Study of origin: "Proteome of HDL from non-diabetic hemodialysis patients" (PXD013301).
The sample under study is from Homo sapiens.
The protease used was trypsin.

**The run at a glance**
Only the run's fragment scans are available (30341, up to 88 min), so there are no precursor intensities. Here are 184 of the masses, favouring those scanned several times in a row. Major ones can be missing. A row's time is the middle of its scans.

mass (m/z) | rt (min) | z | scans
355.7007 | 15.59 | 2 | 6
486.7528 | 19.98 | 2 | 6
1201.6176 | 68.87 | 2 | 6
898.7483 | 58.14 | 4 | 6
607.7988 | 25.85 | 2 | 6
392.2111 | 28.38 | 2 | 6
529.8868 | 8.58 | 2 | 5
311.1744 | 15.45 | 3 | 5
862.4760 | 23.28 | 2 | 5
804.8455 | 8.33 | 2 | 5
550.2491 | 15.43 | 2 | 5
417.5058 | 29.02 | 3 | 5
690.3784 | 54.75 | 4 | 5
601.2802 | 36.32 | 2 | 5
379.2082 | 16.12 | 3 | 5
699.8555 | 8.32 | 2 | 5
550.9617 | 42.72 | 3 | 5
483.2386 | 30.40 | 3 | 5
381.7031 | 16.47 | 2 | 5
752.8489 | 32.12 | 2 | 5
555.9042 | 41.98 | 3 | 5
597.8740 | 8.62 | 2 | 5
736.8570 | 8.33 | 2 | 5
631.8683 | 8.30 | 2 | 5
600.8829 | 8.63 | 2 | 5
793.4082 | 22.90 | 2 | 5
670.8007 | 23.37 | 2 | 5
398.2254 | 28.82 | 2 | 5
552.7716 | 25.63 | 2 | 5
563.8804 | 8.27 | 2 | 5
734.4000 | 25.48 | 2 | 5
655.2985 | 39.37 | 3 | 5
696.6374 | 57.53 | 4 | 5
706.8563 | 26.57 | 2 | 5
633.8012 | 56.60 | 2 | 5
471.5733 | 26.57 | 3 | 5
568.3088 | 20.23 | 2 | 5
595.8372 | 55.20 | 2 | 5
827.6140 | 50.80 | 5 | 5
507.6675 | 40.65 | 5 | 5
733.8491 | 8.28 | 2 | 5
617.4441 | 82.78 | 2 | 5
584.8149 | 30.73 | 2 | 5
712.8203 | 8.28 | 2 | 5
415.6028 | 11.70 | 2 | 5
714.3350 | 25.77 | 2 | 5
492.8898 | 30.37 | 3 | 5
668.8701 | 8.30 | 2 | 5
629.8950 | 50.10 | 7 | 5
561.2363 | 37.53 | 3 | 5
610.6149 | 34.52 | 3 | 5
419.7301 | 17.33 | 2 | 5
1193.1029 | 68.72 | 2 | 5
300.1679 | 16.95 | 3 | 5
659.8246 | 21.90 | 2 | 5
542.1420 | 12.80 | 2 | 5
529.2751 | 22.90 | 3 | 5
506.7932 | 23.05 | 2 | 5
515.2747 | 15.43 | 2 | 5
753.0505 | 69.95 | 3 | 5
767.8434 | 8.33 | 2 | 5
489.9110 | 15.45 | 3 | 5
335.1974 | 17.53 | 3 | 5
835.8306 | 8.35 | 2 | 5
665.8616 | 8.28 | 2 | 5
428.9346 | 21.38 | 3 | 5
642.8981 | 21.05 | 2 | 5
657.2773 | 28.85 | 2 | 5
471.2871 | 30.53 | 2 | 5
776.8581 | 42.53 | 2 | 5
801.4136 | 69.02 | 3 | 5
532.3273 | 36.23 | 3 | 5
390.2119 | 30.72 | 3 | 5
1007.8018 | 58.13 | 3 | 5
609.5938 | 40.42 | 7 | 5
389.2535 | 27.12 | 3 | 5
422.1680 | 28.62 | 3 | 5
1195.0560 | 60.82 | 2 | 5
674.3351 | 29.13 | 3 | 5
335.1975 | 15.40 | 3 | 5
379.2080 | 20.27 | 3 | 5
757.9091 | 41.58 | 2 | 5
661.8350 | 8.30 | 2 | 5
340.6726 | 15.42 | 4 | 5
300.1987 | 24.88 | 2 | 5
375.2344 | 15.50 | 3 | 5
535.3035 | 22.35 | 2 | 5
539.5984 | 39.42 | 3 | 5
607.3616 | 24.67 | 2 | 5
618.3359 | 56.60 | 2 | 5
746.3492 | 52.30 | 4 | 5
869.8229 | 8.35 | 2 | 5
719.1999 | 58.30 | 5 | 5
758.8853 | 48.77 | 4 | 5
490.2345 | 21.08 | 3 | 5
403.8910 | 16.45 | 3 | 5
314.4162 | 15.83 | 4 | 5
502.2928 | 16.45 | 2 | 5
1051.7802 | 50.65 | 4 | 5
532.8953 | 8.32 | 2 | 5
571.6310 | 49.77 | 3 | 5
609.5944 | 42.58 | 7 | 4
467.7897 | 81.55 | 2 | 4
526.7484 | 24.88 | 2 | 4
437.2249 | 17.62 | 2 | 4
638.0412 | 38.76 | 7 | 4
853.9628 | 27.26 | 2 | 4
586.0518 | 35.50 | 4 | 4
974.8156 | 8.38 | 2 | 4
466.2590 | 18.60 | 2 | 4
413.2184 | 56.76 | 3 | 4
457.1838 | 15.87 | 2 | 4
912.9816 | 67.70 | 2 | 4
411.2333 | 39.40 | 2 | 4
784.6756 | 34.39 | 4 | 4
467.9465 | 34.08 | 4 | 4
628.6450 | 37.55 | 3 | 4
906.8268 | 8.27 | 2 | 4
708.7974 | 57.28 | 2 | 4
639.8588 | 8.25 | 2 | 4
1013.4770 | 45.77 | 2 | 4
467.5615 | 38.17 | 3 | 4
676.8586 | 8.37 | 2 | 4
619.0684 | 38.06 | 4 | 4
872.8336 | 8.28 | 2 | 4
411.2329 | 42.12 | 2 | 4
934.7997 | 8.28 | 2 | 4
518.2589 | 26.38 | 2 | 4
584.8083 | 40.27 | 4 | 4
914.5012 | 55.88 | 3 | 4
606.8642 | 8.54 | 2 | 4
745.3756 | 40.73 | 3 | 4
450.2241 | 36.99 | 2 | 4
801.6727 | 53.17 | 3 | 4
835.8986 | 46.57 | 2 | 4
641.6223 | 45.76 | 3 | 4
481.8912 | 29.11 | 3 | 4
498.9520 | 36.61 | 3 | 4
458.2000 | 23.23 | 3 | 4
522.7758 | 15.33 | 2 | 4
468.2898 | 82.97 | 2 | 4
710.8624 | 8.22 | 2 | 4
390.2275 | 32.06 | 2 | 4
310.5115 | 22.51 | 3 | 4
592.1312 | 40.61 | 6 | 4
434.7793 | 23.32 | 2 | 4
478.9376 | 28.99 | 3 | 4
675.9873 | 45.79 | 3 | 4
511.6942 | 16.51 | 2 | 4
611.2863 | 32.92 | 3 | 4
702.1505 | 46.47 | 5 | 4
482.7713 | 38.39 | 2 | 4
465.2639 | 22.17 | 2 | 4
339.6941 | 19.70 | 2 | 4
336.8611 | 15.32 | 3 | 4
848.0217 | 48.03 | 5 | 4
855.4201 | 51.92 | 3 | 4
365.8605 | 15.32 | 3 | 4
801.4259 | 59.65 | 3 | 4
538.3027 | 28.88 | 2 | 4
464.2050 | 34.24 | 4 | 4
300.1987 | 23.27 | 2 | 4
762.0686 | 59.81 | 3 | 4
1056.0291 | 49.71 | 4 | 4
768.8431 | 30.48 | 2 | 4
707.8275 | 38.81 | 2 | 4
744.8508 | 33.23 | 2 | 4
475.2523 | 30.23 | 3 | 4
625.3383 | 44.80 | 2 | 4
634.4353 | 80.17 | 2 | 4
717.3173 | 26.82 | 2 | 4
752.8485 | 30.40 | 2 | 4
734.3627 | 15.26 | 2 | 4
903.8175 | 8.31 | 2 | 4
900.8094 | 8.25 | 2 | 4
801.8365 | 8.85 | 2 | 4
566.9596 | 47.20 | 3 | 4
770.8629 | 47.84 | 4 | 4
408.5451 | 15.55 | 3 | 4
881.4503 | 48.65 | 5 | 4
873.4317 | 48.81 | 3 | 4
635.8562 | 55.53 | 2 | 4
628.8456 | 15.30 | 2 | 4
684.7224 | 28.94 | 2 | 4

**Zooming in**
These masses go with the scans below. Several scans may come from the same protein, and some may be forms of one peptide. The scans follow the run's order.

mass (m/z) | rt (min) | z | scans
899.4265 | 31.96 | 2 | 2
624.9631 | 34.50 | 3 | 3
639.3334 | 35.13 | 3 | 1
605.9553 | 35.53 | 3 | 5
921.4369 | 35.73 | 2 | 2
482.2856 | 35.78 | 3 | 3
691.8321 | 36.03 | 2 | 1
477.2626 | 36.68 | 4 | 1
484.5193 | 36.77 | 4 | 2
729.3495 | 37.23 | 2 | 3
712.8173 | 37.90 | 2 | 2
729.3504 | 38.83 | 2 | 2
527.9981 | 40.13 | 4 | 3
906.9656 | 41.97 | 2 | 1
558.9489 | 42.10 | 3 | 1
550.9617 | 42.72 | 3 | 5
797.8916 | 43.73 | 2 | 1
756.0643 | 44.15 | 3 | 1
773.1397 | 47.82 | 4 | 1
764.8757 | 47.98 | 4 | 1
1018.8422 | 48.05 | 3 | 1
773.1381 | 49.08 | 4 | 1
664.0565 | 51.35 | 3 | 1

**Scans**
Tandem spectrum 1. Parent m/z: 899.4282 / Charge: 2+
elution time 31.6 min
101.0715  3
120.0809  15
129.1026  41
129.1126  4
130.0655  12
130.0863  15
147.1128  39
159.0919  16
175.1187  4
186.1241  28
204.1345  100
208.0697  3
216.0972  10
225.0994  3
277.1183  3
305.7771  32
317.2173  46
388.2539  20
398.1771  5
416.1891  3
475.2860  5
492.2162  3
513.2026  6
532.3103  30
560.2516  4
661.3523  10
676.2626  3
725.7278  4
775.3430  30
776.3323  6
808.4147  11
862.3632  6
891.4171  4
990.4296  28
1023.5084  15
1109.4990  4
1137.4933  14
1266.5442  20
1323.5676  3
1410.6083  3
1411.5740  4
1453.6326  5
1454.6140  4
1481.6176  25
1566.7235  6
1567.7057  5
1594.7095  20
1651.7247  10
Suggested sequence: DSGRD[-18.0106]YVSQFEGSALGK
ID confidence: tentative, 40%
Runners-up: D[-18.0106]SGRDYVSQFEGSALGK (doubtful, 35%); DS[-18.0106]GRDYVSQFEGSALGK (doubtful, 10%)
Source protein: Apolipoprotein A-I (APOA1, P02647)
Annotated peaks, taking the likeliest candidate: 101.0715 immonium Q, 120.0809 immonium F, 129.1026 y(1)-H2O, 129.1126 immonium R, 130.0863 y(1)-NH3, 147.1128 y(1), 186.1241 y(2)-H2O, 204.1345 y(2), 216.0972 internal SQ, 277.1183 internal FE, 317.2173 y(3), 388.2539 y(4), 398.1771 b(4)-H2O, 416.1891 b(4), 475.2860 y(5), 513.2026 b(5), 532.3103 y(6), 560.2516 b(10)-H2O++, 661.3523 y(7), 676.2626 b(6), 775.3430 b(7), 808.4147 y(8), 862.3632 b(8), 990.4296 b(9), 1023.5084 y(10), 1109.4990 a(10), 1137.4933 b(10), 1266.5442 b(11), 1323.5676 b(12), 1410.6083 b(13), 1453.6326 a(14), 1481.6176 b(14), 1566.7235 a(15), 1594.7095 b(15), 1651.7247 b(16)

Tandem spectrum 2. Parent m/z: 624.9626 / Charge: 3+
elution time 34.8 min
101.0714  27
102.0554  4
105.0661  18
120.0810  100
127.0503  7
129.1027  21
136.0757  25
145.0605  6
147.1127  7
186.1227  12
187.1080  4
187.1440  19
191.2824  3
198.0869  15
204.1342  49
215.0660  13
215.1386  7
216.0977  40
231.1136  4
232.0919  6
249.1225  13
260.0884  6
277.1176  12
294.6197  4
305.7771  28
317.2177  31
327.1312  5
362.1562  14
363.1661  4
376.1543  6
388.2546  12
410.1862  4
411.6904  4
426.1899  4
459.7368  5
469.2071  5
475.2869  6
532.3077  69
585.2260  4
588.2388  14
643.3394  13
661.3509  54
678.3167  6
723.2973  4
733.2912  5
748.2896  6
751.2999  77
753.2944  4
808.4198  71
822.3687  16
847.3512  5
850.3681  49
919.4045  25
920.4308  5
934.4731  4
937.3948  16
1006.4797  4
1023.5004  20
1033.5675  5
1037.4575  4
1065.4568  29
Suggested sequence: [+57.0215]-DSGRDYVSQFEGSALGK
ID confidence: tentative, 55%
Runners-up: D[+57.0215]SGRDYVSQFEGSALGK (doubtful, 10%)
Source protein: Apolipoprotein A-I (APOA1, P02647), if the peptide is right
Annotated peaks, taking the likeliest candidate: 101.0714 immonium Q, 102.0554 immonium E, 120.0810 immonium F, 129.1027 y(1)-H2O, 136.0757 immonium Y, 145.0605 a(1), 147.1127 y(1), 186.1227 y(2)-H2O, 187.1080 y(2)-NH3, 198.0869 internal SQ-H2O, 204.1342 y(2), 216.0977 internal SQ, 232.0919 a(2), 249.1225 internal FE-CO, 260.0884 b(2), 277.1176 internal FE, 294.6197 b(5)++, 317.2177 y(3), 363.1661 internal SQF, 376.1543 b(6)++, 388.2546 y(4), 459.7368 y(9)-H2O++, 469.2071 b(8)++, 475.2869 y(5), 532.3077 y(6), 588.2388 b(5), 643.3394 y(7)-H2O, 661.3509 y(7), 733.2912 b(6)-H2O, 751.2999 b(6), 808.4198 y(8), 822.3687 a(7), 850.3681 b(7), 937.3948 b(8), 1006.4797 y(10)-NH3, 1023.5004 y(10), 1037.4575 a(9), 1065.4568 b(9)

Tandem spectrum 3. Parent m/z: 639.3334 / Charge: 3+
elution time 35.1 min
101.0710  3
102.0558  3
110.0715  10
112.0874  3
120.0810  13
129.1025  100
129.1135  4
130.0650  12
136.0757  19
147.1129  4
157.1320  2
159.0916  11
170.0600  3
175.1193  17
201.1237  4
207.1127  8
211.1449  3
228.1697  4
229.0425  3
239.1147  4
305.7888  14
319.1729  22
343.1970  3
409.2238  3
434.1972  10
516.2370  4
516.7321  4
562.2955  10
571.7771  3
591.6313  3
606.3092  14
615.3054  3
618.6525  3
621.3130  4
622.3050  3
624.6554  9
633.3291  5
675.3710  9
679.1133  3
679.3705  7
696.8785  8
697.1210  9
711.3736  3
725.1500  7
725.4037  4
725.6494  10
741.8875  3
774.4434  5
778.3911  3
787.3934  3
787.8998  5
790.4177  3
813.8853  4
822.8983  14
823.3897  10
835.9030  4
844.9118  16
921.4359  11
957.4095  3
Suggested sequence: VKDLATVYVDVLKDSGR and a potassium ion in place of a proton (+37.956 Da), position not fixed by the fragments
ID confidence: fairly confident, 90%
Runners-up: none found
Source protein: Apolipoprotein A-I (APOA1, P02647)
Annotated peaks: 112.0874 immonium R-NH3, 129.1135 immonium R, 136.0757 immonium Y, 175.1193 y(1), 211.1449 b(2)-NH3, 228.1697 b(2), 319.1729 y(3), 343.1970 b(3), 434.1972 y(4), 562.2955 y(5), 571.7771 b(10)++, 606.3092 y(16)+++, 621.3130 b(11)++, 633.3291 p-H2O+++, 675.3710 y(6), 741.8875 b(13)++, 774.4434 y(7), 778.3911 y(14)-H2O++, 787.3934 y(14)++, 787.8998 y(14)++ isotope, 790.4177 b(14)-H2O++, 835.9030 y(15)-H2O++, 844.9118 y(15)++

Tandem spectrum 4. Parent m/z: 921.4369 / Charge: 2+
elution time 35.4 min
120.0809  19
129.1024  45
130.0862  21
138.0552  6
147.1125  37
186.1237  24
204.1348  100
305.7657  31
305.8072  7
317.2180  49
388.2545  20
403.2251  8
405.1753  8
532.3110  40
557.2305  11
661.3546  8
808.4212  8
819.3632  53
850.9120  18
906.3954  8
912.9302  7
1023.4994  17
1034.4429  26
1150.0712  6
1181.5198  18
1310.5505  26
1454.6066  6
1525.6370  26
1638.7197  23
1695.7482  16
Suggested sequence: [+26.0157]-DSGRDYVSQFEGSALGK
ID confidence: leaning, 80%
Runners-up: none found
Source protein: Apolipoprotein A-I (APOA1, P02647), if the peptide is right
Annotated peaks: 120.0809 immonium F, 129.1024 y(1)-H2O, 130.0862 y(1)-NH3, 147.1125 y(1), 186.1237 y(2)-H2O, 204.1348 y(2), 317.2180 y(3), 388.2545 y(4), 405.1753 internal QFE, 532.3110 y(6), 557.2305 b(5), 661.3546 y(7), 808.4212 y(8), 819.3632 b(7), 850.9120 y(16)++, 906.3954 b(8), 912.9302 p-NH3++, 1023.4994 y(10), 1034.4429 b(9), 1181.5198 b(10), 1310.5505 b(11), 1454.6066 b(13), 1525.6370 b(14), 1638.7197 b(15), 1695.7482 b(16)

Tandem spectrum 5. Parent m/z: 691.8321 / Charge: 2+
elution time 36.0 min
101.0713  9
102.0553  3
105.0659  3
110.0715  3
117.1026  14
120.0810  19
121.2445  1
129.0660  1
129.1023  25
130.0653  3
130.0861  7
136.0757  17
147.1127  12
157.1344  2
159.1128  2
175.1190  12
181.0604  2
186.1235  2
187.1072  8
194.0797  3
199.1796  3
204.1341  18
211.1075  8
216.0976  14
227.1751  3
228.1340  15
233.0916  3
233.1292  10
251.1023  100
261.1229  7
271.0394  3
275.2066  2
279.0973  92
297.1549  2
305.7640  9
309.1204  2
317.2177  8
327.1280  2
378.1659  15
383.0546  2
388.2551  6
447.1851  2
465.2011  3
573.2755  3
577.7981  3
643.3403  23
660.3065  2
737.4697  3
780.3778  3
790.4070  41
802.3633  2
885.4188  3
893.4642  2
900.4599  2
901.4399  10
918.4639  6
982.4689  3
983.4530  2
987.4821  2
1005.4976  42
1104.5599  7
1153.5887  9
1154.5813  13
Suggested sequence: DYVSQFE[-18.0106]GSALGK
ID confidence: tentative, 55%
Runners-up: DYVSQFEGS[-18.0106]ALGK (doubtful, 35%)
Source protein: Apolipoprotein A-I (APOA1, P02647)
Annotated peaks, taking the likeliest candidate: 101.0713 immonium Q, 120.0810 immonium F, 129.1023 y(1)-H2O, 130.0861 y(1)-NH3, 136.0757 immonium Y, 147.1127 y(1), 186.1235 y(2)-H2O, 187.1072 y(2)-NH3, 204.1341 y(2), 216.0976 internal SQ, 251.1023 a(2), 279.0973 b(2), 317.2177 y(3), 327.1280 internal E[-18.0106]GSA, 378.1659 b(3), 388.2551 y(4), 447.1851 b(4)-H2O, 465.2011 b(4), 643.3403 y(7), 790.4070 y(8), 900.4599 y(9)-H2O, 901.4399 y(9)-NH3, 918.4639 y(9), 987.4821 y(10)-H2O, 1005.4976 y(10), 1104.5599 y(11)

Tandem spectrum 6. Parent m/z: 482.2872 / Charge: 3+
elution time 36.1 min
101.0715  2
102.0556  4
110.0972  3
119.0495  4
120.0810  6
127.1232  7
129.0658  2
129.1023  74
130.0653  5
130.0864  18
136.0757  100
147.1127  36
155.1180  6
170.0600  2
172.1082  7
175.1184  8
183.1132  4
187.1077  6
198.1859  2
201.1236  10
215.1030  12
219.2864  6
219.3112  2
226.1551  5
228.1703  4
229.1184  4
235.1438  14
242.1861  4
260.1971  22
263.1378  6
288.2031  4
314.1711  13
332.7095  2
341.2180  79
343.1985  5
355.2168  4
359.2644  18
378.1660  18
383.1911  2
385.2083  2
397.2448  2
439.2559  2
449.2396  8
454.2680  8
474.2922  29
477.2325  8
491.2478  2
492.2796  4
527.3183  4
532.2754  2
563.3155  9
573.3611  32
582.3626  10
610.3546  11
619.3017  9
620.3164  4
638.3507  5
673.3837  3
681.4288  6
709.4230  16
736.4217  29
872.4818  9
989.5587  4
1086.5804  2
Suggested sequence: VKDLAT[-18.0106]VYVDVLK
ID confidence: fairly confident, 85%
Runners-up: none found
Source protein: Apolipoprotein A-I (APOA1, P02647)
Annotated peaks: 129.1023 y(1)-H2O, 130.0864 y(1)-NH3, 136.0757 immonium Y, 147.1127 y(1), 155.1180 internal T[-18.0106]V-CO, 183.1132 internal T[-18.0106]V, 187.1077 internal VD-CO, 201.1236 internal DL-CO, 215.1030 internal VD, 228.1703 b(2), 229.1184 internal DL, 235.1438 internal VY-CO, 242.1861 y(2)-H2O, 260.1971 y(2), 263.1378 internal VY, 314.1711 internal VDV, 343.1985 b(3), 355.2168 b(7)++, 359.2644 y(3), 378.1660 internal YVD, 383.1911 internal DLAT[-18.0106], 439.2559 b(4)-NH3, 474.2922 y(4), 477.2325 internal VYVD, 527.3183 b(5), 573.3611 y(5), 582.3626 a(6), 610.3546 b(6), 673.3837 y(12)++, 681.4288 a(7), 709.4230 b(7), 736.4217 y(6), 872.4818 b(8), 989.5587 y(9), 1086.5804 b(10)

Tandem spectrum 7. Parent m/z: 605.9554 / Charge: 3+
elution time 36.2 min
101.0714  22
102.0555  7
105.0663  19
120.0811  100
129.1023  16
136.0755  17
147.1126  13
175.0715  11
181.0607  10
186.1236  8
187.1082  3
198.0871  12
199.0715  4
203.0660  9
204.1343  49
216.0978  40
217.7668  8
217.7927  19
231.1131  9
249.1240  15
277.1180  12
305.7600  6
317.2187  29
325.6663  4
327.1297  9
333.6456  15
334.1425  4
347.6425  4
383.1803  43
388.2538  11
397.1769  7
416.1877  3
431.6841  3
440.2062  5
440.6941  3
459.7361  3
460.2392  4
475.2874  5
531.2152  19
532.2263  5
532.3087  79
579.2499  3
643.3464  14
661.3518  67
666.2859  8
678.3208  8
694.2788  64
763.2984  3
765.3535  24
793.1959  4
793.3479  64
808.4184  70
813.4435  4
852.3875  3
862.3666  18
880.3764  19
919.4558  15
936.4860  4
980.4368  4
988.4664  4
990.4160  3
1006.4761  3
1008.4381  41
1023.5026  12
Suggested sequence: DSGRDYVSQFEGSALGK
ID confidence: confident, 99%
Runners-up: none found
Source protein: Apolipoprotein A-I (APOA1, P02647)
Annotated peaks: 101.0714 immonium Q, 102.0555 immonium E, 120.0811 immonium F, 129.1023 y(1)-H2O, 136.0755 immonium Y, 147.1126 y(1), 175.0715 a(2), 186.1236 y(2)-H2O, 187.1082 y(2)-NH3, 198.0871 internal SQ-H2O, 203.0660 b(2), 204.1343 y(2), 216.0978 internal SQ, 249.1240 internal FE-CO, 277.1180 internal FE, 317.2187 y(3), 334.1425 internal FEG, 347.6425 b(6)++, 388.2538 y(4), 397.1769 b(7)++, 416.1877 b(4), 431.6841 b(8)-H2O++, 440.6941 b(8)++, 459.7361 y(9)-H2O++, 460.2392 y(9)-H2O++ isotope, 475.2874 y(5), 531.2152 b(5), 532.3087 y(6), 643.3464 y(7)-H2O, 661.3518 y(7), 666.2859 a(6), 694.2788 b(6), 765.3535 a(7), 793.3479 b(7), 808.4184 y(8), 852.3875 a(8), 862.3666 b(8)-H2O, 880.3764 b(8), 919.4558 y(9)-NH3, 936.4860 y(9), 980.4368 a(9), 1006.4761 y(10)-NH3, 1008.4381 b(9), 1023.5026 y(10)

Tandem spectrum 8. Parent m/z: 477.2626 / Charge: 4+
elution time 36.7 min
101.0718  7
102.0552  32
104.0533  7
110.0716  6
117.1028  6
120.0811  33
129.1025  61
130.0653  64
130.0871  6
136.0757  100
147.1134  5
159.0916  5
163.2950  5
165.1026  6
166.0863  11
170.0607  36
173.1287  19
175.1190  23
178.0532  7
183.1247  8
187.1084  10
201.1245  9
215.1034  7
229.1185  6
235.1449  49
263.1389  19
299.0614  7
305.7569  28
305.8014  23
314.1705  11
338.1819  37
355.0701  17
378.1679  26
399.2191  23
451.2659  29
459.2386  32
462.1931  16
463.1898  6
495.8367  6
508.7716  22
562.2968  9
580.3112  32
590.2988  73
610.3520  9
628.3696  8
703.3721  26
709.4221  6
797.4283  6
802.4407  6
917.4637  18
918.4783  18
Suggested sequence: VKDLATVYVDVLKDS[+27.9949]GR
ID confidence: fairly confident, 85%
Runners-up: none found
Source protein: Apolipoprotein A-I (APOA1, P02647)
Annotated peaks: 136.0757 immonium Y, 175.1190 y(1), 314.1705 internal VDV, 378.1679 internal YVD, 459.2386 y(8)++, 462.1931 y(4), 508.7716 y(9)++, 610.3520 b(6)-H2O, 628.3696 b(6), 703.3721 y(6), 709.4221 b(7)-H2O, 802.4407 y(7), 917.4637 y(8)

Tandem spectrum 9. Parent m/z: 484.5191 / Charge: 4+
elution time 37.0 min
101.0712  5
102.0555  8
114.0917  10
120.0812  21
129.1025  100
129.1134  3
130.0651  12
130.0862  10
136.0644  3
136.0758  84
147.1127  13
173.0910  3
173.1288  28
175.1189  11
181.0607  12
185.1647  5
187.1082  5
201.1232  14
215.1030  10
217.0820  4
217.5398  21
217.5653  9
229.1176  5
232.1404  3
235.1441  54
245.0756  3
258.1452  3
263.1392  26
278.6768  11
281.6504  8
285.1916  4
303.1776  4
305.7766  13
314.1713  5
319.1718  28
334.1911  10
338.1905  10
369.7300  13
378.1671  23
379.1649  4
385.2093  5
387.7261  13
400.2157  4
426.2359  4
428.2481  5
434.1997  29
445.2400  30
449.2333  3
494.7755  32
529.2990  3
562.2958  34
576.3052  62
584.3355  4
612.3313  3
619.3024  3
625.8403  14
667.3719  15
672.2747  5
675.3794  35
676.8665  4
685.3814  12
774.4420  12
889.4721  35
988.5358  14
Against scan 3, this peptide measures about 19.07 Da heavier. Recurring here: scan 3's y(1), y(3), y(4), y(5), y(6) and y(7).
Suggested sequence: [+57.0215]-VKDLATVYVDVLKDSGR
ID confidence: tentative, 50%
Runners-up: VK[+57.0215]DLATVYVDVLKDSGR (doubtful, 20%)
Source protein: Apolipoprotein A-I (APOA1, P02647), if the peptide is right
Annotated peaks, taking the likeliest candidate: 129.1025 a(1), 129.1134 immonium R, 136.0758 immonium Y, 173.0910 internal AT, 173.1288 internal TV-CO, 175.1189 y(1), 187.1082 internal VD-CO, 201.1232 internal TV, 215.1030 internal VD, 229.1176 internal DL, 232.1404 y(2), 235.1441 internal VY-CO, 263.1392 internal VY, 281.6504 y(5)++, 285.1916 b(2), 314.1713 internal VDV, 319.1718 y(3), 334.1911 b(6)-H2O++, 338.1905 y(6)++, 378.1671 internal YVD, 387.7261 y(7)++, 400.2157 b(3), 428.2481 internal KDLA, 434.1997 y(4), 445.2400 y(8)++, 494.7755 y(9)++, 562.2958 y(5), 576.3052 y(10)++, 584.3355 b(5), 625.8403 y(11)++, 667.3719 b(6)-H2O, 675.3794 y(6), 685.3814 b(6), 774.4420 y(7), 889.4721 y(8), 988.5358 y(9)

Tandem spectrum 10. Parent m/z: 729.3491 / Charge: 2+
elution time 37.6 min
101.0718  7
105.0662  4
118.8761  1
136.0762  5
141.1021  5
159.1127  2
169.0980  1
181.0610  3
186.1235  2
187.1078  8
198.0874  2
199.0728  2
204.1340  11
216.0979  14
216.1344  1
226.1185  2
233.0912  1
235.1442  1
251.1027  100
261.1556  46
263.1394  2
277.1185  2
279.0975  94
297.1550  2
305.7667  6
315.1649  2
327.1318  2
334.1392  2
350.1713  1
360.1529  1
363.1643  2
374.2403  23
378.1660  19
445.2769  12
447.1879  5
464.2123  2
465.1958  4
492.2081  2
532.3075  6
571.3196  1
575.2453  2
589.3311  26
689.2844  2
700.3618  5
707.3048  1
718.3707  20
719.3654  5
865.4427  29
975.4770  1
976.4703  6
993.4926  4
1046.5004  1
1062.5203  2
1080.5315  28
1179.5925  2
Suggested sequence: no confident match

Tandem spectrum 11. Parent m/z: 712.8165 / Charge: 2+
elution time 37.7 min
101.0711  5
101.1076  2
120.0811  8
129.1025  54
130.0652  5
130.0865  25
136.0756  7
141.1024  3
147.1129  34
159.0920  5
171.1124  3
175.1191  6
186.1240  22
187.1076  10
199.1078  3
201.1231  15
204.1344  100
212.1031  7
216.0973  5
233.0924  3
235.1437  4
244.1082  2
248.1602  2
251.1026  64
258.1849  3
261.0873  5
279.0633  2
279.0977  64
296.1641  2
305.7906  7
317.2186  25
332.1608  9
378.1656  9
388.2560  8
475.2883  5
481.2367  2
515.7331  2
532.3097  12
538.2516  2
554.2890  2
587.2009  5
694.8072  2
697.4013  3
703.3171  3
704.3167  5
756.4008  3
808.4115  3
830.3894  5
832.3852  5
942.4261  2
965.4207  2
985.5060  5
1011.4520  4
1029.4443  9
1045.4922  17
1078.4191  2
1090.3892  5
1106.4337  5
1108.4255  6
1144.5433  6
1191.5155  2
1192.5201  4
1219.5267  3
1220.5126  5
Relative to scan 7, this peptide measures about 391.23 Da lighter. Shared peaks include that scan's y(1), y(2), y(3), y(4), y(5) and y(6).
Suggested sequence: DYVSQFEGSALGK with an aluminium ion in place of three protons (+23.958 Da); the site is not settled
ID confidence: fairly confident, 90%
Runners-up: none found
Source protein: Apolipoprotein A-I (APOA1, P02647)
Annotated peaks: 101.0711 immonium Q, 101.1076 immonium K, 120.0811 immonium F, 129.1025 y(1)-H2O, 130.0865 y(1)-NH3, 136.0756 immonium Y, 147.1129 y(1), 171.1124 internal LG, 186.1240 y(2)-H2O, 187.1076 y(2)-NH3, 204.1344 y(2), 216.0973 internal SQ, 251.1026 a(2), 261.0873 b(2)-H2O, 279.0977 b(2), 317.2186 y(3), 378.1656 b(3), 388.2560 y(4), 475.2883 y(5), 532.3097 y(6), 832.3852 y(8), 942.4261 y(9)-H2O, 1108.4255 b(10)

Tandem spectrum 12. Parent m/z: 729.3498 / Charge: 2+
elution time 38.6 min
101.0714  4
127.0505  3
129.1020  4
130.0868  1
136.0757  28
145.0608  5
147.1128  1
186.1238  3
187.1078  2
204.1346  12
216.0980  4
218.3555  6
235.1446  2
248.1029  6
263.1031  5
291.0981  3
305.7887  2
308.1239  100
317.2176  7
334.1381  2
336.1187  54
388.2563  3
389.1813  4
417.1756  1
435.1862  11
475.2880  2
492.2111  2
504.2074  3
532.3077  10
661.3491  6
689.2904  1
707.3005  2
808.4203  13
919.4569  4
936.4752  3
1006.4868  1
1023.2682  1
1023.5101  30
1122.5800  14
Suggested sequence: [+57.0215]-DYVSQFEGSALGK
ID confidence: tentative, 40%
Runners-up: D[+57.0215]YVSQFEGSALGK (doubtful, 30%)
Source protein: Apolipoprotein A-I (APOA1, P02647), if the peptide is right
Annotated peaks, taking the likeliest candidate: 101.0714 immonium Q, 129.1020 y(1)-H2O, 130.0868 y(1)-NH3, 136.0757 immonium Y, 145.0608 a(1), 147.1128 y(1), 186.1238 y(2)-H2O, 187.1078 y(2)-NH3, 204.1346 y(2), 216.0980 internal SQ, 308.1239 a(2), 317.2176 y(3), 334.1381 internal FEG, 336.1187 b(2), 388.2563 y(4), 417.1756 b(3)-H2O, 435.1862 b(3), 475.2880 y(5), 492.2111 internal SQFE, 504.2074 b(4)-H2O, 532.3077 y(6), 661.3491 y(7), 808.4203 y(8), 919.4569 y(9)-NH3, 936.4752 y(9), 1006.4868 y(10)-NH3, 1023.5101 y(10), 1122.5800 y(11)

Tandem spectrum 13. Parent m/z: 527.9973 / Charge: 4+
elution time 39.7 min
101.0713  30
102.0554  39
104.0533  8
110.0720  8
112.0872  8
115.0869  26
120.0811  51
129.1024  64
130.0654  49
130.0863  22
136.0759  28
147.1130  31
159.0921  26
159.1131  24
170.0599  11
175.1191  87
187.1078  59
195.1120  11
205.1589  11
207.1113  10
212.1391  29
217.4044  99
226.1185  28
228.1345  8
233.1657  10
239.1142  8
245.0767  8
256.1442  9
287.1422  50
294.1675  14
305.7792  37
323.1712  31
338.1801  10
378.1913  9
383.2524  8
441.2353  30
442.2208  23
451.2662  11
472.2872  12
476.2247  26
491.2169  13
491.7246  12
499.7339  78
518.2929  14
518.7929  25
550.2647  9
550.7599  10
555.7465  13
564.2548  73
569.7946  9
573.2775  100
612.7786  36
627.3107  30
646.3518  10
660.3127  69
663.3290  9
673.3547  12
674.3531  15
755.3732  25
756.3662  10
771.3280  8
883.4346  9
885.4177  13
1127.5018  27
Suggested sequence: RHFWQQDEPPQSPWDR
ID confidence: confident, 99%
Runners-up: none found
Source protein: Apolipoprotein A-I (APOA1, P02647)
Annotated peaks: 101.0713 immonium Q, 102.0554 immonium E, 110.0720 immonium H, 112.0872 immonium R-NH3, 120.0811 immonium F, 159.0921 immonium W, 175.1191 y(1), 195.1120 internal PP, 226.1185 internal PQ, 245.0767 internal DE, 287.1422 y(4)++, 294.1675 b(2), 323.1712 internal PPQ, 378.1913 b(5)++, 441.2353 b(3), 442.2208 b(6)++, 476.2247 y(3), 491.2169 b(7)-NH3++, 499.7339 b(7)++, 555.7465 b(8)-NH3++, 564.2548 b(8)++, 573.2775 y(4), 612.7786 b(9)++, 627.3107 b(4), 660.3127 y(5), 755.3732 b(5), 883.4346 b(6), 885.4177 y(7), 1127.5018 b(8)

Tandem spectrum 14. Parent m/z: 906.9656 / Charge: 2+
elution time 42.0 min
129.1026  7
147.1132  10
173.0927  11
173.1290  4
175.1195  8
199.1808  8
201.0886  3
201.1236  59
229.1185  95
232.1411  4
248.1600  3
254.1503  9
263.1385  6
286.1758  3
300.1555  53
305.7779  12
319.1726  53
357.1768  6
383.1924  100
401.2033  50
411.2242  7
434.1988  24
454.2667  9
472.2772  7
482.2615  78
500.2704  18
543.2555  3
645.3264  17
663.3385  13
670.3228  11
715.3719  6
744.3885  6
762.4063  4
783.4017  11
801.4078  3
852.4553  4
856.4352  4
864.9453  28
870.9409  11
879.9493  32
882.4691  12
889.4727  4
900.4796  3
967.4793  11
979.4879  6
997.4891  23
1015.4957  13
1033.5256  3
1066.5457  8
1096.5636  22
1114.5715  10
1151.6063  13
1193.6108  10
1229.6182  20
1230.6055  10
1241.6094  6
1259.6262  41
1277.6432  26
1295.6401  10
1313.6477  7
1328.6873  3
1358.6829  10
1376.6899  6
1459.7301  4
Against scan 3, this peptide measures about 103.06 Da lighter. The peaks in common include that scan's y(1), y(3) and y(4).
Suggested sequence: DLATVYVDVLK[+162.0528]DSGR
ID confidence: fairly confident, 90%
Runners-up: none found
Source protein: Apolipoprotein A-I (APOA1, P02647)
Annotated peaks: 173.0927 internal AT, 175.1195 y(1), 201.1236 a(2), 229.1185 b(2), 232.1411 y(2), 263.1385 internal VY, 286.1758 internal LAT, 300.1555 b(3), 319.1726 y(3), 383.1924 b(4)-H2O, 401.2033 b(4), 434.1988 y(4), 472.2772 a(5), 482.2615 b(5)-H2O, 500.2704 b(5), 645.3264 b(6)-H2O, 663.3385 b(6), 744.3885 b(7)-H2O, 762.4063 b(7), 1033.5256 y(8)-H2O, 1295.6401 y(10)-H2O, 1313.6477 y(10)

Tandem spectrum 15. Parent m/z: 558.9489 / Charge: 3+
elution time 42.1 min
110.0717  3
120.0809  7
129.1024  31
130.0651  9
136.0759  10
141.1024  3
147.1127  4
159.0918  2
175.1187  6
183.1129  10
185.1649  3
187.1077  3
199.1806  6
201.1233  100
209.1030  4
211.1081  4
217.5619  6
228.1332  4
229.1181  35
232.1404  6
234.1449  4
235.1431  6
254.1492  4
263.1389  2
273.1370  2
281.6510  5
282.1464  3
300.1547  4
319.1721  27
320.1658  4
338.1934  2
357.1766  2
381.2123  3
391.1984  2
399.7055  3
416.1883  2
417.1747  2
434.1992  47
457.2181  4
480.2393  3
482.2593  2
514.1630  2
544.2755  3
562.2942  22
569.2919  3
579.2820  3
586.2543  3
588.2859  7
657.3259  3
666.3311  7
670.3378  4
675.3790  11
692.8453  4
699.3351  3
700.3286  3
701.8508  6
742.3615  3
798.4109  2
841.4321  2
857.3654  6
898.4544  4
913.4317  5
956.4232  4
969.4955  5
Suggested sequence: not identified

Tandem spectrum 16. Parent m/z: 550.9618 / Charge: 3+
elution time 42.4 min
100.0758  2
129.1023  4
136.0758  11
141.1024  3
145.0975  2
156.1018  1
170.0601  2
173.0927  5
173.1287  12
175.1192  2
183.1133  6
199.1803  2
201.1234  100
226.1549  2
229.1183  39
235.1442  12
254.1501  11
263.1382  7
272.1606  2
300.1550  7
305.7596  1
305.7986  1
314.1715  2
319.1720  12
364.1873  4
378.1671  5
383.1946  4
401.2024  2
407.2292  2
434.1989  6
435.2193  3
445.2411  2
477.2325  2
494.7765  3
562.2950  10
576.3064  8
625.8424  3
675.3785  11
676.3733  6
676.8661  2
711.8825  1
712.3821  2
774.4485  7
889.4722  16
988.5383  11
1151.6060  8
Relative to scan 14, the neutral mass is about 162.05 Da lighter. Recurring here: scan 14's b(2), b(3), b(4), y(1), y(3) and y(4). Shifted by that mass: scan 14's y(10) to 1151.6060.
Suggested sequence: DLATVYVDVLKDSGR
ID confidence: confident, 99%
Runners-up: none found
Source protein: Apolipoprotein A-I (APOA1, P02647)
Annotated peaks: 136.0758 immonium Y, 145.0975 internal AT-CO, 173.0927 internal AT, 175.1192 y(1), 201.1234 a(2), 229.1183 b(2), 235.1442 internal VY-CO, 263.1382 internal VY, 272.1606 a(3), 300.1550 b(3), 314.1715 internal VDV, 319.1720 y(3), 364.1873 internal TVY, 378.1671 internal YVD, 383.1946 b(4)-H2O, 401.2024 b(4), 434.1989 y(4), 445.2411 y(8)++, 477.2325 internal VYVD, 494.7765 y(9)++, 562.2950 y(5), 576.3064 y(10)++, 625.8424 y(11)++, 675.3785 y(6), 711.8825 y(13)++, 774.4485 y(7), 889.4722 y(8), 988.5383 y(9), 1151.6060 y(10)

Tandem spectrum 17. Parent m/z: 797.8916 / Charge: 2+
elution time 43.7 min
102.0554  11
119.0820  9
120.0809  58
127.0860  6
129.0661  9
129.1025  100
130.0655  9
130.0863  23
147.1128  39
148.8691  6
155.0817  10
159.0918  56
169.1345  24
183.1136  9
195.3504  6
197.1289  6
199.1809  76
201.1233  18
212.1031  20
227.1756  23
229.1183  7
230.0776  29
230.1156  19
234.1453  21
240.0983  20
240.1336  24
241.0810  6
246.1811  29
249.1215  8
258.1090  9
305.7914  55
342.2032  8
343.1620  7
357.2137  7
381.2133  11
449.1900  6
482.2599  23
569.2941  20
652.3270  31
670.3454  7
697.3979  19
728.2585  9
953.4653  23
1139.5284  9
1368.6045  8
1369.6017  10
Suggested sequence: LLDNWDSVT[-18.0106]STFSK
ID confidence: tentative, 45%
Runners-up: LLDNWD[-18.0106]SVTSTFSK (doubtful, 30%); LLDNWDS[-18.0106]VTSTFSK (doubtful, 10%)
Source protein: Apolipoprotein A-I (APOA1, P02647)
Annotated peaks, taking the likeliest candidate: 120.0809 immonium F, 129.1025 y(1)-H2O, 130.0863 y(1)-NH3, 147.1128 y(1), 159.0918 immonium W, 183.1136 internal VT[-18.0106], 199.1809 a(2), 201.1233 internal LD-CO, 227.1756 b(2), 229.1183 internal LD, 230.0776 internal DN, 234.1453 y(2), 249.1215 internal TF, 342.2032 b(3), 343.1620 internal LDN, 381.2133 y(3), 482.2599 y(4), 569.2941 y(5), 652.3270 y(6), 953.4653 y(9), 1139.5284 y(10), 1368.6045 y(12), 1369.6017 y(12) isotope

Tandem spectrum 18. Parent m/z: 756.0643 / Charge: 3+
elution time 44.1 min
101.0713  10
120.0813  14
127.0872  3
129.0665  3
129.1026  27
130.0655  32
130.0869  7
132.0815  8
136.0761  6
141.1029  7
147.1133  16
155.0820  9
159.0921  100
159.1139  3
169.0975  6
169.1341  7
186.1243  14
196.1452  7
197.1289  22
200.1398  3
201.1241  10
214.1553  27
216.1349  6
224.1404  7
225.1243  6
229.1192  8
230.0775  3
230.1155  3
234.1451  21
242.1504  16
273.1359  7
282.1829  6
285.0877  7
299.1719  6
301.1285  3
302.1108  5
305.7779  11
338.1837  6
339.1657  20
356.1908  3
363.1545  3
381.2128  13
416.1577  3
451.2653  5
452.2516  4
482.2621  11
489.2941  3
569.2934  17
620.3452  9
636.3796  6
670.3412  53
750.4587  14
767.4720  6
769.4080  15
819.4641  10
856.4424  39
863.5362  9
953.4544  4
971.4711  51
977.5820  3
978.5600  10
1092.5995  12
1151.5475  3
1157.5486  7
Suggested sequence: QLNLK[+57.0215]LLDNWDSVTSTFSK
ID confidence: leaning, 75%
Runners-up: none found
Source protein: Apolipoprotein A-I (APOA1, P02647), if the peptide is right
Annotated peaks: 101.0713 a(1), 120.0813 immonium F, 129.1026 y(1)-H2O, 130.0869 y(1)-NH3, 147.1133 y(1), 159.0921 immonium W, 201.1241 internal VT, 214.1553 a(2), 216.1349 y(2)-H2O, 224.1404 b(2)-H2O, 225.1243 b(2)-NH3, 229.1192 internal LD, 230.0775 internal DN, 234.1451 y(2), 242.1504 b(2), 273.1359 internal NW-CO, 301.1285 internal NW, 338.1837 b(3)-H2O, 339.1657 b(3)-NH3, 356.1908 b(3), 381.2128 y(3), 416.1577 internal DNW, 451.2653 b(4)-H2O, 452.2516 b(4)-NH3, 482.2621 y(4), 489.2941 b(8)-H2O++, 569.2934 y(5), 636.3796 b(5)-H2O, 670.3412 y(6), 750.4587 b(6)-NH3, 767.4720 b(6), 769.4080 y(7), 856.4424 y(8), 863.5362 b(7)-NH3, 953.4544 y(9)-H2O, 971.4711 y(9), 977.5820 b(8)-H2O, 978.5600 b(8)-NH3, 1092.5995 b(9)-NH3, 1157.5486 y(10)

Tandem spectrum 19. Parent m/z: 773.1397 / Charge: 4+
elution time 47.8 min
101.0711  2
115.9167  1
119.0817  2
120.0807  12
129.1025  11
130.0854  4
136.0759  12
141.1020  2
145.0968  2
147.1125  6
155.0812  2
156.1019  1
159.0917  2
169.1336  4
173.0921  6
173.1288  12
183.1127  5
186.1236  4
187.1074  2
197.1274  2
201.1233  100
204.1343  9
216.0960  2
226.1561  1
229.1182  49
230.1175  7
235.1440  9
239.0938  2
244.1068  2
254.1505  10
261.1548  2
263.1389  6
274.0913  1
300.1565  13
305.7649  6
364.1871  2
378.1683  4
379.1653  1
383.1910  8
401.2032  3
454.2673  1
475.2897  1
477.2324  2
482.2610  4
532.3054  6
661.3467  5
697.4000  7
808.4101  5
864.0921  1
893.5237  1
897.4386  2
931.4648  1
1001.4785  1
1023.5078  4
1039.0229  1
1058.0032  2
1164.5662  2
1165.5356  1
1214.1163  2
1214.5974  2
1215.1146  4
Suggested sequence: DLATVYVDVLK[+57.0215]DSGRDYVSQFEGSALGK
ID confidence: doubtful, 15%
Runners-up: DLATVYVDVLKD[+57.0215]SGRDYVSQFEGSALGK (doubtful, 10%); DLATVYVDVLKDSGRD[+57.0215]YVSQFEGSALGK (doubtful, 10%); DLATVYVD[+57.0215]VLKDSGRDYVSQFEGSALGK (doubtful, 10%)
Source protein: Apolipoprotein A-I (APOA1, P02647), if the peptide is right
Annotated peaks, taking the likeliest candidate: 101.0711 immonium Q, 120.0807 immonium F, 129.1025 y(1)-H2O, 130.0854 y(1)-NH3, 136.0759 immonium Y, 145.0968 internal AT-CO, 147.1125 y(1), 155.0812 internal AT-H2O, 173.0921 internal AT, 186.1236 y(2)-H2O, 187.1074 y(2)-NH3, 201.1233 a(2), 204.1343 y(2), 216.0960 internal SQ, 229.1182 b(2), 235.1440 internal VY-CO, 263.1389 internal VY, 300.1565 b(3), 364.1871 internal TVY, 378.1683 internal YVD, 383.1910 b(4)-H2O, 401.2032 b(4), 475.2897 y(5), 477.2324 internal VYVD, 482.2610 b(5)-H2O, 532.3054 y(6), 661.3467 y(7), 808.4101 y(8), 864.0921 y(23)+++, 1023.5078 y(10), 1164.5662 y(21)++, 1214.1163 y(22)++, 1215.1146 b(21)++

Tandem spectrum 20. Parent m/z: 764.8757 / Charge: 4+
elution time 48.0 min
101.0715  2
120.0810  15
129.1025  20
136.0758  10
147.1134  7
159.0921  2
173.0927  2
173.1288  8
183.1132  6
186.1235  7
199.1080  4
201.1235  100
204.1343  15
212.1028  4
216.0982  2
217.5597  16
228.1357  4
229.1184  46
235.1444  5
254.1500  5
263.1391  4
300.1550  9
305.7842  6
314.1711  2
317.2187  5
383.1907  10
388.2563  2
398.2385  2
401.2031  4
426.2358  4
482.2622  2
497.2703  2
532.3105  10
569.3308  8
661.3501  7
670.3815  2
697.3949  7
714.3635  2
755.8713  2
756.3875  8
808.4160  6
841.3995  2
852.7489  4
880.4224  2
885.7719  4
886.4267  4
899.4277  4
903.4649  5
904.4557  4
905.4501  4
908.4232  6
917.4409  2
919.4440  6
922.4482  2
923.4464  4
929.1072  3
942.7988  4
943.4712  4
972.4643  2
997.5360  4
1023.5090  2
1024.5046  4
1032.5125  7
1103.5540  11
Compared with scan 11, this peptide measures about 1631.86 Da heavier. Recurring here: scan 11's y(1), y(2), y(3), y(4) and y(6).
Suggested sequence: DLATVYVDVLKDSGRDYVSQFEGSALGK, carrying an aluminium ion in place of three protons (+23.958 Da) at an undetermined site
ID confidence: fairly confident, 90%
Runners-up: none found
Source protein: Apolipoprotein A-I (APOA1, P02647)
Annotated peaks: 101.0715 immonium Q, 120.0810 immonium F, 129.1025 y(1)-H2O, 136.0758 immonium Y, 147.1134 y(1), 173.0927 internal AT, 186.1235 y(2)-H2O, 201.1235 a(2), 204.1343 y(2), 216.0982 internal SQ, 229.1184 b(2), 235.1444 internal VY-CO, 263.1391 internal VY, 300.1550 b(3), 317.2187 y(3), 383.1907 b(4)-H2O, 388.2563 y(4), 401.2031 b(4), 482.2622 b(5)-H2O, 532.3105 y(6), 661.3501 y(7), 808.4160 y(8), 886.4267 b(16)++, 899.4277 y(17)-H2O++, 908.4232 y(17)++, 919.4440 y(9)-NH3, 943.4712 y(26)+++, 972.4643 y(18)++, 1023.5090 y(10)

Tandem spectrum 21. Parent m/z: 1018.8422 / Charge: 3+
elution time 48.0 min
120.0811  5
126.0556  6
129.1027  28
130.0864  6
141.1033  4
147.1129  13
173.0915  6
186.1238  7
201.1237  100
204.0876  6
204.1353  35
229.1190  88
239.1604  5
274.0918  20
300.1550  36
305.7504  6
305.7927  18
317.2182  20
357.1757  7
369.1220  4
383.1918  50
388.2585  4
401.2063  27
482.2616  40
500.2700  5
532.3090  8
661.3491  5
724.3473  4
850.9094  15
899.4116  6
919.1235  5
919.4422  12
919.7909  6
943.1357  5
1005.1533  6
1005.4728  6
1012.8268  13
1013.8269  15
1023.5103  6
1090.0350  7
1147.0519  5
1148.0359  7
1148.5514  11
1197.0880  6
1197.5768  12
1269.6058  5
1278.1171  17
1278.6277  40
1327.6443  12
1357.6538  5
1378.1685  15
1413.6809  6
Compared with scan 20, the neutral mass is about 1.97 Da lighter. Shared peaks include that scan's b(4), y(1), y(2), y(3), y(4), y(6), y(7) and y(10).
Suggested sequence: DLATVYVDVLKDSGRDYVSQFEGSALGK plus a sodium ion in place of a proton (+21.982 Da), site not determined
ID confidence: fairly confident, 90%
Runners-up: none found
Source protein: Apolipoprotein A-I (APOA1, P02647)
Annotated peaks: 120.0811 immonium F, 129.1027 y(1)-H2O, 130.0864 y(1)-NH3, 147.1129 y(1), 173.0915 internal AT, 186.1238 y(2)-H2O, 201.1237 a(2), 204.1353 y(2), 229.1190 b(2), 300.1550 b(3), 317.2182 y(3), 383.1918 b(4)-H2O, 388.2585 y(4), 401.2063 b(4), 482.2616 b(5)-H2O, 500.2700 b(5), 532.3090 y(6), 661.3491 y(7), 850.9094 y(16)++, 899.4116 b(8), 919.1235 y(25)+++, 919.4422 y(9)-NH3, 1012.8268 p-H2O+++, 1023.5103 y(10), 1147.0519 y(21)++, 1197.5768 b(21)++, 1269.6058 y(23)-NH3++, 1278.1171 y(23)++, 1278.6277 y(23)++ isotope, 1327.6443 y(24)++, 1378.1685 y(25)++, 1413.6809 y(26)++

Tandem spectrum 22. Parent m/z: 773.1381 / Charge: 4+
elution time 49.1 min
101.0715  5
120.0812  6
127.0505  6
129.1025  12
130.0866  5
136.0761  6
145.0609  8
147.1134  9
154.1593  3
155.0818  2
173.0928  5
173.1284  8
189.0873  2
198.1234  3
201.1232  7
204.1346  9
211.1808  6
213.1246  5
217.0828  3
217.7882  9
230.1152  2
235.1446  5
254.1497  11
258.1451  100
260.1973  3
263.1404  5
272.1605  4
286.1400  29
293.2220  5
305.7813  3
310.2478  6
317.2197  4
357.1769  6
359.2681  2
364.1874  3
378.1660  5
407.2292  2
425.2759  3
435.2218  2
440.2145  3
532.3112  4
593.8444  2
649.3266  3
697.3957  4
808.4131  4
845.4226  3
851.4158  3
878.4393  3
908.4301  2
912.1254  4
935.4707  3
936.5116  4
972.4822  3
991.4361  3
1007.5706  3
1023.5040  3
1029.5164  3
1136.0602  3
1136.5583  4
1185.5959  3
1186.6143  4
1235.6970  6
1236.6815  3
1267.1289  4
Suggested sequence: [+57.0215]-DLATVYVDVLKDSGRDYVSQFEGSALGK
ID confidence: doubtful, 25%
Runners-up: D[+57.0215]LATVYVDVLKDSGRDYVSQFEGSALGK (doubtful, 10%)
Source protein: Apolipoprotein A-I (APOA1, P02647), if the peptide is right
Annotated peaks, taking the likeliest candidate: 101.0715 immonium Q, 120.0812 immonium F, 129.1025 y(1)-H2O, 130.0866 y(1)-NH3, 136.0761 immonium Y, 145.0609 a(1), 147.1134 y(1), 155.0818 internal AT-H2O, 173.0928 internal AT, 173.1284 internal TV-CO, 201.1232 internal TV, 204.1346 y(2), 235.1446 internal VY-CO, 254.1497 internal ATV-H2O, 258.1451 a(2), 263.1404 internal VY, 272.1605 internal ATV, 286.1400 b(2), 317.2197 y(3), 357.1769 b(3), 364.1874 internal TVY, 378.1660 internal YVD, 435.2218 internal ATVY, 440.2145 b(4)-H2O, 532.3112 y(6), 808.4131 y(8), 908.4301 y(17)++, 935.4707 y(26)+++, 972.4822 y(18)++, 1023.5040 y(10), 1136.0602 y(21)++, 1136.5583 y(21)++ isotope, 1185.5959 y(22)++, 1267.1289 y(23)++

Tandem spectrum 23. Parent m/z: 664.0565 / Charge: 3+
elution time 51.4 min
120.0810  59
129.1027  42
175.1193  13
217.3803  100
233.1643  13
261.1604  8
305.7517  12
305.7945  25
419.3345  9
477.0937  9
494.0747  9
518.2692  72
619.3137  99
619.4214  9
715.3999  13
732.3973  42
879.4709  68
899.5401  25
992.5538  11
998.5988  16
Suggested sequence: MKAAVLTLAVLFLTGSQAR
ID confidence: fairly confident, 90%
Runners-up: none found
Source protein: Apolipoprotein A-I (APOA1, P02647)
Annotated peaks: 120.0810 immonium F, 175.1193 y(1), 233.1643 internal LF-CO, 261.1604 internal LF, 518.2692 y(5), 619.3137 y(6), 732.3973 y(7), 879.4709 y(8), 899.5401 b(9), 992.5538 y(9)

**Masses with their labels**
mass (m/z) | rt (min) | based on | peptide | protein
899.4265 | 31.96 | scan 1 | DSGRD[-18.0106]YVSQFEGSALGK (site uncertain) | APOA1
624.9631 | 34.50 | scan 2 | [+57.0215]-DSGRDYVSQFEGSALGK (uncertain) | APOA1, if the peptide is right
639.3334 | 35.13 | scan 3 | VKDLATVYVDVLKDSGR plus a potassium ion in place of a proton (+37.956 Da), site not determined | APOA1
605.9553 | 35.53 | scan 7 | DSGRDYVSQFEGSALGK | APOA1
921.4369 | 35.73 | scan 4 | [+26.0157]-DSGRDYVSQFEGSALGK (uncertain) | APOA1, if the peptide is right
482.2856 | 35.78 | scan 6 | VKDLAT[-18.0106]VYVDVLK | APOA1
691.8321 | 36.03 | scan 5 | DYVSQFE[-18.0106]GSALGK (site uncertain) | APOA1
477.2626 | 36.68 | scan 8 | VKDLATVYVDVLKDS[+27.9949]GR | APOA1
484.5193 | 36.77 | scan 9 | [+57.0215]-VKDLATVYVDVLKDSGR (uncertain) | APOA1, if the peptide is right
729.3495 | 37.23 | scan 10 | no label | -
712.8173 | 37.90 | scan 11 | DYVSQFEGSALGK with an aluminium ion in place of three protons (+23.958 Da) (unlocalised) | APOA1
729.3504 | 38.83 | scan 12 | [+57.0215]-DYVSQFEGSALGK (only a guess) | APOA1, if the peptide is right
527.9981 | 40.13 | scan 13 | RHFWQQDEPPQSPWDR | APOA1
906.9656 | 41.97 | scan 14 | DLATVYVDVLK[+162.0528]DSGR | APOA1
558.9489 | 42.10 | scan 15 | no label | -
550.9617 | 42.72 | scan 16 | DLATVYVDVLKDSGR | APOA1
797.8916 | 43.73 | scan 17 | LLDNWDSVT[-18.0106]STFSK (site uncertain) | APOA1
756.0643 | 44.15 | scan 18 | QLNLK[+57.0215]LLDNWDSVTSTFSK (uncertain) | APOA1, if the peptide is right
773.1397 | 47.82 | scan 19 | DLATVYVDVLK[+57.0215]DSGRDYVSQFEGSALGK (only a guess) | APOA1, if the peptide is right
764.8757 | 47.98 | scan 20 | DLATVYVDVLKDSGRDYVSQFEGSALGK with an aluminium ion in place of three protons (+23.958 Da) (unlocalised) | APOA1
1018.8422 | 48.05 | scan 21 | DLATVYVDVLKDSGRDYVSQFEGSALGK, carrying a sodium ion in place of a proton (+21.982 Da) at an undetermined site | APOA1
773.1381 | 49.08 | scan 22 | [+57.0215]-DLATVYVDVLKDSGRDYVSQFEGSALGK (only a guess) | APOA1, if the peptide is right
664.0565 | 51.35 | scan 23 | MKAAVLTLAVLFLTGSQAR | APOA1

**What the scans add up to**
- Scans 1, 3, 5, 6, 7, 8, 11, 13, 14, 16, 17, 20, 21 and 23: 9 peptides of Apolipoprotein A-I (APOA1, P02647). These scans cover residues 1-64 and 70-83 of its 267 residues. Scans 2, 4, 9, 12, 18, 19 and 22 may belong here too.